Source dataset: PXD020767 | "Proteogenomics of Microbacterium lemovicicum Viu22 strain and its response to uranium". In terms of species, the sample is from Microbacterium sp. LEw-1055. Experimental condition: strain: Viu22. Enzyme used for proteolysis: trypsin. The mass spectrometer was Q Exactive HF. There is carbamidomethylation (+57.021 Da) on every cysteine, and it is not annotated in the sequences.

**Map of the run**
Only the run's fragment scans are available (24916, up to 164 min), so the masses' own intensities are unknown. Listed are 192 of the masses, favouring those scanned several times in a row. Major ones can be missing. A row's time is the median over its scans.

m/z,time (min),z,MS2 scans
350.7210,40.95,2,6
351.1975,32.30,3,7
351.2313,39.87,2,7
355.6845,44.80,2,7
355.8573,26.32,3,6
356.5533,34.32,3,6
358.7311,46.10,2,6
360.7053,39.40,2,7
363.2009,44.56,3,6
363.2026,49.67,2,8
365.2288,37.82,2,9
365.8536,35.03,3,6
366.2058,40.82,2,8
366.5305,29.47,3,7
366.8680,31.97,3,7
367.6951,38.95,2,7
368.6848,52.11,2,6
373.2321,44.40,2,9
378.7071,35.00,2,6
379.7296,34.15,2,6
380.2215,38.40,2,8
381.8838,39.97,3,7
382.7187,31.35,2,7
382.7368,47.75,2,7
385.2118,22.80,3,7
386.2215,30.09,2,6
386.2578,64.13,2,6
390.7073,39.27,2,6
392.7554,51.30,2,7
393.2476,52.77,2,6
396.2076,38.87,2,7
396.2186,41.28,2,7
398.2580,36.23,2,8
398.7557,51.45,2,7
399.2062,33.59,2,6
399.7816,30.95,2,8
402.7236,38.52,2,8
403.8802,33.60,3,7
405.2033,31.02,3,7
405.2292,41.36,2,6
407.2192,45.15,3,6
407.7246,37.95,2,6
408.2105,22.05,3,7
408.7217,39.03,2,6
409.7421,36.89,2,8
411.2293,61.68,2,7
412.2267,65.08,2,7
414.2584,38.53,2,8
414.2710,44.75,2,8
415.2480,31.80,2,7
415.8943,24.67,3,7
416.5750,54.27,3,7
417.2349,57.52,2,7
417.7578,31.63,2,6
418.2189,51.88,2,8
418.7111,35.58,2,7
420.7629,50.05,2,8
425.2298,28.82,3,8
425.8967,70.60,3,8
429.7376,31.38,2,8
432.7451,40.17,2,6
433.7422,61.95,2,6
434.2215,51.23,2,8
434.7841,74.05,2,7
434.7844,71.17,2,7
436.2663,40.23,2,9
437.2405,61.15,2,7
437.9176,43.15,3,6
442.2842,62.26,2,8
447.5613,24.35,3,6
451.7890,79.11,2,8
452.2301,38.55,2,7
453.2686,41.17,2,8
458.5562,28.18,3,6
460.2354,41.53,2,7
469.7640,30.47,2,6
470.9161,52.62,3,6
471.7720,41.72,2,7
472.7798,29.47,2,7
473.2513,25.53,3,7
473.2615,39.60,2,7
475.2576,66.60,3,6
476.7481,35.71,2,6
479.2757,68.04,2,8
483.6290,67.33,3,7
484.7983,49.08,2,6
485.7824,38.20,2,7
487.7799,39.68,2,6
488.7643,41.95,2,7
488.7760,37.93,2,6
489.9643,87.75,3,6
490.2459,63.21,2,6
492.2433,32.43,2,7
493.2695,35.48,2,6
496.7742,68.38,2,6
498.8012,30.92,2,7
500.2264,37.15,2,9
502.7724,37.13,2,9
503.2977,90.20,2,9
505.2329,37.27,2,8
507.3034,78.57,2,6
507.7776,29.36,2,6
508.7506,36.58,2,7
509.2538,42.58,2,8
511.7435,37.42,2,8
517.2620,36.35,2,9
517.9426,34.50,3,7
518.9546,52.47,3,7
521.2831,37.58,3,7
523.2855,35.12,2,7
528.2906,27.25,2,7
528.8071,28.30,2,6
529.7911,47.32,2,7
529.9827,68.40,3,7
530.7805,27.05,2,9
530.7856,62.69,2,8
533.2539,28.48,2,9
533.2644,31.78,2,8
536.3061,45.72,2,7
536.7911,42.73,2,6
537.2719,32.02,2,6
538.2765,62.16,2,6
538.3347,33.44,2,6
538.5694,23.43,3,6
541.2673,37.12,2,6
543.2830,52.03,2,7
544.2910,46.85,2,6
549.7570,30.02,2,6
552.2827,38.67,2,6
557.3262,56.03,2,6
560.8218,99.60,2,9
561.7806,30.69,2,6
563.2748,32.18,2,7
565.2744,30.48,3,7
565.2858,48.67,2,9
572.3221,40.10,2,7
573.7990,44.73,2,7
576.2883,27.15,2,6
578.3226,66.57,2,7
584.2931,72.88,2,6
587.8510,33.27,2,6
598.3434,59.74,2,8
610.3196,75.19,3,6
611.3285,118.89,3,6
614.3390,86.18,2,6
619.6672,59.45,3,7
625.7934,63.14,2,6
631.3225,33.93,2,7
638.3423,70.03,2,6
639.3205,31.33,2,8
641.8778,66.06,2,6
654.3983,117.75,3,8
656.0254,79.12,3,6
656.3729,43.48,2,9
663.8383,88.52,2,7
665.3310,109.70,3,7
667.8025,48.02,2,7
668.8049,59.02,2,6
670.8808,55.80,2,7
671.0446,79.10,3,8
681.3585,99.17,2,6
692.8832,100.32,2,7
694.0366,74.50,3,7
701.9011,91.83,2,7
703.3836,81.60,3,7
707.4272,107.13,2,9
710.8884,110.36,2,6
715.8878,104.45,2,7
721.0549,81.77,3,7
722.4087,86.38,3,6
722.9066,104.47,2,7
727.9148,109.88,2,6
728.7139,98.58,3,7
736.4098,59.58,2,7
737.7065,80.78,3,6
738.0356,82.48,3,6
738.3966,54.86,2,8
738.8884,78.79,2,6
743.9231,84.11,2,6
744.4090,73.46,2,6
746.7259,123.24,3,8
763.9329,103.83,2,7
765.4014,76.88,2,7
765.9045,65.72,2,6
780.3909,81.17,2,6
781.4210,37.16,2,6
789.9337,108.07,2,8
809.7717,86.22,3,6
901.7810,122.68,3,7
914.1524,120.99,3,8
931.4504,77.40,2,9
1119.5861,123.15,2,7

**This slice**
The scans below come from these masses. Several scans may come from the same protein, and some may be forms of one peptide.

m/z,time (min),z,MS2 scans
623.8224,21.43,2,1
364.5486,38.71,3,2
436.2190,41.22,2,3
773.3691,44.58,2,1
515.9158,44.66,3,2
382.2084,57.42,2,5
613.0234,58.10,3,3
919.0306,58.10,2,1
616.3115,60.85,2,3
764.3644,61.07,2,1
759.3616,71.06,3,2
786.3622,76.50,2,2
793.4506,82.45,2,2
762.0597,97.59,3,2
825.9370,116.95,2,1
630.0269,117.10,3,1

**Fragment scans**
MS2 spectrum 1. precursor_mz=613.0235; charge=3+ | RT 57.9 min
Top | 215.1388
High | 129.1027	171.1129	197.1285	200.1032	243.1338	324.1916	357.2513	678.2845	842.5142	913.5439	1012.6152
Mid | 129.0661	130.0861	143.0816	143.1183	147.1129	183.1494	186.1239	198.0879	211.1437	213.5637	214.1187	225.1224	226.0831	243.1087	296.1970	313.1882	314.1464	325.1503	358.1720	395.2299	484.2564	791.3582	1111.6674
Peptide: ELVAAQNVVANTAAKPIK (prob. 90%)
Fragment ions: 215.1388 is a2 | 243.1338 is b2 | 357.2513 is y3 | 129.1027 is y1-H2O | 913.5439 is y9 | 1012.6152 is y10 | 324.1916 is b3-H2O | 200.1032 is int(AQ) | 171.1129 is int(VA) | 842.5142 is y8 | 314.1464 is int(AQN) | 186.1239 is int(NV-CO) | 147.1129 is y1 | 214.1187 is int(NV) | 243.1087 is int(QN) | 183.1494 is int(PI-CO) | 358.1720 is int(ANTA) | 211.1437 is int(PI) | 225.1224 is b2-H2O | 143.1183 is int(VA-CO) | 395.2299 is b4-H2O | 1111.6674 is y11 | 313.1882 is int(NVV) | 143.0816 is int(AA) | 130.0861 is y1-NH3

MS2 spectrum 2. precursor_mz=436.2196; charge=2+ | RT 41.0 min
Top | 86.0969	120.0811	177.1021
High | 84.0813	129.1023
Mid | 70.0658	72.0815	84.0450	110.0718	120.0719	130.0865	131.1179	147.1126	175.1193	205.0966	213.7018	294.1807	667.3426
Peptide: GFGAGSTFK (prob. 90%)
Fragment ions: 120.0811 is immonium F | 177.1021 is a2 | 129.1023 is y1-H2O | 84.0813 is immonium K-NH3 | 205.0966 is b2 | 147.1126 is y1 | 294.1807 is y2 | 130.0865 is y1-NH3 | 667.3426 is y7

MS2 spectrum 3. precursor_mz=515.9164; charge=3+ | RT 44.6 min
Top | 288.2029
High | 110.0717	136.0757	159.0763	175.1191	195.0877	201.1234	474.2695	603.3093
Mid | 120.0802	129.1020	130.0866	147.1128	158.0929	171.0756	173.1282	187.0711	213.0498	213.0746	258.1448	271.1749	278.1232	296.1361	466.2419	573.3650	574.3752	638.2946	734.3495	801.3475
Peptide: GHTVASASTMEADLR (prob. 99%)
Fragment ions: 288.2029 is y2 | 175.1191 is y1 | 110.0717 is immonium H | 201.1234 is int(TV) | 195.0877 is b2 | 603.3093 is y5 | 159.0763 is int(AS) | 474.2695 is y4 | 734.3495 is y6 | 296.1361 is b3 | 173.1282 is int(TV-CO) | 278.1232 is b3-H2O | 158.0929 is y1-NH3 | 466.2419 is b5 | 271.1749 is y2-NH3 | 187.0711 is int(AD) | 258.1448 is int(VAS)

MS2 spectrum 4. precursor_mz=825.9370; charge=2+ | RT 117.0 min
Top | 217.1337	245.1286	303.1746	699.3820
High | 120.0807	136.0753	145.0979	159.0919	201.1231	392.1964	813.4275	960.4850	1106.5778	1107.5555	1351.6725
Peptide: ISVPFFFNPALDQR (prob. 99%)
Fragment ions: 303.1746 is y2 | 217.1337 is int(PF-CO) | 699.3820 is y6 | 245.1286 is int(PF) | 960.4850 is y8 | 1107.5555 is y9 | 1351.6725 is y11 | 392.1964 is int(PFF) | 120.0807 is immonium F | 201.1231 is b2 | 813.4275 is y7

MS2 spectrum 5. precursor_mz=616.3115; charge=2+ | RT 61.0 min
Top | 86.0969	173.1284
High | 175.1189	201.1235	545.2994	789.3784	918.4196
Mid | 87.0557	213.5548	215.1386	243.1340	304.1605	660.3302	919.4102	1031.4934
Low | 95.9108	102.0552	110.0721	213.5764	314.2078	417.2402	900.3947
Peptide: SLLEEDQLER (prob. 99%)
Fragment ions: 173.1284 is a2 | 86.0969 is immonium L/I | 201.1235 is b2 | 918.4196 is y7 | 789.3784 is y6 | 175.1189 is y1 | 545.2994 is y4 | 1031.4934 is y8 | 215.1386 is int(LE-CO) | 243.1340 is int(LE) | 660.3302 is y5 | 304.1605 is y2 | 417.2402 is y3 | 314.2078 is b3 | 102.0552 is immonium E | 900.3947 is y7-H2O

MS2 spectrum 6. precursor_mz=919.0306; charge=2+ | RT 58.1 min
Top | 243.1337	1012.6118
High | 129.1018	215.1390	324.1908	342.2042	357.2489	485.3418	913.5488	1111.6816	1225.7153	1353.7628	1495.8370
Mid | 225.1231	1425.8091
Same neutral mass as scan 1, in a different charge state and at about the same time. Shared peaks include scan 1's b2, y3, y9, y10 and y11.
Peptide: ELVAAQNVVANTAAKPIK (prob. 99%)
Fragment ions: 243.1337 is b2 | 1012.6118 is y10 | 215.1390 is a2 | 357.2489 is y3 | 324.1908 is b3-H2O | 913.5488 is y9 | 1225.7153 is y12 | 342.2042 is b3 | 129.1018 is y1-H2O | 1353.7628 is y13 | 1495.8370 is y15 | 1111.6816 is y11 | 485.3418 is y4 | 225.1231 is b2-H2O

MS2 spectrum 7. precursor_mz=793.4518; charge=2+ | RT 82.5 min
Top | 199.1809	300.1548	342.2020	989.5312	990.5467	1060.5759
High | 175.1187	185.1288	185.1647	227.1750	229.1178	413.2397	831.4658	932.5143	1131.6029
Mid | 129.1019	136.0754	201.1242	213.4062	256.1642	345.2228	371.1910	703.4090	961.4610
Peptide: ILDLAAGTGASSVALAR (prob. 99%)
Fragment ions: 342.2020 is b3 | 1060.5759 is y12 | 989.5312 is y11 | 300.1548 is int(DLA) | 199.1809 is a2 | 175.1187 is y1 | 1131.6029 is y13 | 229.1178 is int(LD) | 831.4658 is y9 | 413.2397 is int(LDLA) | 185.1288 is int(LA) | 932.5143 is y10 | 227.1750 is b2 | 703.4090 is y7 | 371.1910 is int(DLAA) | 201.1242 is int(LD-CO) | 256.1642 is int(LAA)

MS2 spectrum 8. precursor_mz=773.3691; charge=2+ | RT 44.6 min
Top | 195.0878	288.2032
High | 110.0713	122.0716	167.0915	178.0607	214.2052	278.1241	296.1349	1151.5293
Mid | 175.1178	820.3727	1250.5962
The same neutral mass as scan 3, at another charge and at about the same time. Recurring here: scan 3's b2, b3, y1 and y2.
Peptide: GHTVASASTMEADLR (prob. 90%)
Fragment ions: 195.0878 is b2 | 288.2032 is y2 | 110.0713 is immonium H | 278.1241 is b3-H2O | 1151.5293 is y11 | 296.1349 is b3 | 167.0915 is a2 | 175.1178 is y1 | 1250.5962 is y12

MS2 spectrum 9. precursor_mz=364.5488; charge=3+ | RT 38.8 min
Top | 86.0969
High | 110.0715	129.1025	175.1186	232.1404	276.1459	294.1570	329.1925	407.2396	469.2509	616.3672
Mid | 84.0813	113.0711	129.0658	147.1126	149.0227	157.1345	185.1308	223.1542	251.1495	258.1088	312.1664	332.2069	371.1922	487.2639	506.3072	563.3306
Peptide: GVHIVVGTPGR (prob. 99%)
Fragment ions: 86.0969 is immonium L/I | 329.1925 is y3 | 294.1570 is b3 | 110.0715 is immonium H | 175.1186 is y1 | 232.1404 is y2 | 407.2396 is b4 | 129.1025 is a2 | 469.2509 is y5-H2O | 276.1459 is b3-H2O | 312.1664 is y3-NH3 | 487.2639 is y5 | 506.3072 is b5 | 223.1542 is int(HI-CO) | 251.1495 is int(HI)

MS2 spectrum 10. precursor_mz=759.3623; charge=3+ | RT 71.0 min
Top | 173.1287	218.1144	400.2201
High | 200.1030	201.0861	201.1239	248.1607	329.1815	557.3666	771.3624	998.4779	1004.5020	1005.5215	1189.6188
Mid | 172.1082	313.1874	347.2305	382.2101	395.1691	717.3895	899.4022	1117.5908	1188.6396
Peptide: none found
Some peaks fit a peptide that may have been co-isolated: SLQAIDATCPLVTK, charge 2, m/z 758.91; its peaks: 201.1239 is b2 | 248.1607 is y2 | 329.1815 is b3 | 347.2305 is y3 | 400.2201 is b4 | 557.3666 is y5 | 1004.5020 is y9 | 1117.5908 is y10

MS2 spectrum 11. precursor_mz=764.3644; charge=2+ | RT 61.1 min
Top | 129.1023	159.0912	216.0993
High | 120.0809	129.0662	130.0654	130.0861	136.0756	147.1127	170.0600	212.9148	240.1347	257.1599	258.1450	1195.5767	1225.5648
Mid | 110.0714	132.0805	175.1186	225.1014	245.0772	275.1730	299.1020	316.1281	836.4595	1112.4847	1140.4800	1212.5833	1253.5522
Peptide: WENFDREYLQK (prob. 99%)
Fragment ions: 159.0912 is immonium W | 129.1023 is y1-H2O | 258.1450 is y2-NH3 | 147.1127 is y1 | 130.0861 is y1-NH3 | 257.1599 is y2-H2O | 136.0756 is immonium Y | 120.0809 is immonium F | 1225.5648 is a9 | 1195.5767 is y9-NH3 | 1212.5833 is y9 | 1140.4800 is b8 | 1253.5522 is b9 | 836.4595 is y6 | 316.1281 is b2 | 275.1730 is y2

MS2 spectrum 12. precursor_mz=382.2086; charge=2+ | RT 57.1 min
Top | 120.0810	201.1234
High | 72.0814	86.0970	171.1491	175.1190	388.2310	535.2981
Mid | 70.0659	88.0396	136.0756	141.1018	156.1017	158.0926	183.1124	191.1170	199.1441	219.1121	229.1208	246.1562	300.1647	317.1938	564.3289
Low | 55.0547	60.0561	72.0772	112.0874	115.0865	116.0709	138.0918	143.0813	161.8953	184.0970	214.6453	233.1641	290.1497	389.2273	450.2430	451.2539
Peptide: DLFAAAR (prob. 99%)
Fragment ions: 201.1234 is a2 | 120.0810 is immonium F | 86.0970 is immonium L/I | 175.1190 is y1 | 388.2310 is y4 | 535.2981 is y5 | 317.1938 is y3 | 158.0926 is y1-NH3 | 229.1208 is b2 | 300.1647 is y3-NH3 | 219.1121 is int(FA) | 191.1170 is int(FA-CO) | 246.1562 is y2 | 88.0396 is a1 | 115.0865 is int(AA-CO) | 143.0813 is int(AA) | 290.1497 is int(FAA) | 112.0874 is immonium R-NH3

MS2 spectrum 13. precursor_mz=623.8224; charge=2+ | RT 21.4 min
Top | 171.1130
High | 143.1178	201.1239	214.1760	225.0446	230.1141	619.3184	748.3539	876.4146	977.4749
Peptide: VAVTQESTGGAAR (prob. 90%)
Fragment ions: 171.1130 is b2 | 977.4749 is y10 | 230.1141 is int(TQ) | 748.3539 is y8 | 143.1178 is a2 | 619.3184 is y7 | 876.4146 is y9 | 201.1239 is int(VT)

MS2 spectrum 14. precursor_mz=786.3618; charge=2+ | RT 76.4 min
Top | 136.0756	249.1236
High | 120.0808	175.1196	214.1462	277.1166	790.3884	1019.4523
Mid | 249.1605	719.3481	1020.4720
Peptide: EFYINDAGVQMER (prob. 90%)
Fragment ions: 136.0756 is immonium Y | 249.1236 is a2 | 1019.4523 is y9 | 175.1196 is y1 | 790.3884 is y7 | 120.0808 is immonium F | 277.1166 is b2 | 719.3481 is y6

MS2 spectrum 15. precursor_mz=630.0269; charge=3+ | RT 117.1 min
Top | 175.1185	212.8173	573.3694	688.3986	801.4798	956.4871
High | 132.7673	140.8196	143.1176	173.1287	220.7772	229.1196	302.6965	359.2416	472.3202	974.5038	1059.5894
Peptide: GIGRPSTFASIIDTIIAR (prob. 90%)
Fragment ions: 688.3986 is y6 | 175.1185 is y1 | 573.3694 is y5 | 801.4798 is y7 | 956.4871 is b10-H2O | 143.1176 is a2 | 974.5038 is b10 | 229.1196 is int(ID) | 472.3202 is y4 | 359.2416 is y3

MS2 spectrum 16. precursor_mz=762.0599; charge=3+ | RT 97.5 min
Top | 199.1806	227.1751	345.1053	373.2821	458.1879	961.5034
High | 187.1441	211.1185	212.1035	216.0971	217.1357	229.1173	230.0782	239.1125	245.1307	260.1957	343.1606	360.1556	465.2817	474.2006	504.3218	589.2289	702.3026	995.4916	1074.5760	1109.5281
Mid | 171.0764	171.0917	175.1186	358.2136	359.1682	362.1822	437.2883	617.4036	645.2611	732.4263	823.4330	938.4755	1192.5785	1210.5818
Peptide: no peptide assigned

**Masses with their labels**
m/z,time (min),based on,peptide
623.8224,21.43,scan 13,VAVTQESTGGAAR
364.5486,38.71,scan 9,GVHIVVGTPGR
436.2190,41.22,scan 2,GFGAGSTFK
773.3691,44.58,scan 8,GHTVASASTMEADLR
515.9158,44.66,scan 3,GHTVASASTMEADLR
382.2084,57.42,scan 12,DLFAAAR
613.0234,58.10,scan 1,ELVAAQNVVANTAAKPIK
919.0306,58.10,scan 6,ELVAAQNVVANTAAKPIK
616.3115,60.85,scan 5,SLLEEDQLER
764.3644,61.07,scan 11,WENFDREYLQK
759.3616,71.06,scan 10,no label
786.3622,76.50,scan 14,EFYINDAGVQMER
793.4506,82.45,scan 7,ILDLAAGTGASSVALAR
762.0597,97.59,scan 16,no label
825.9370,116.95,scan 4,ISVPFFFNPALDQR
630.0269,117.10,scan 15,GIGRPSTFASIIDTIIAR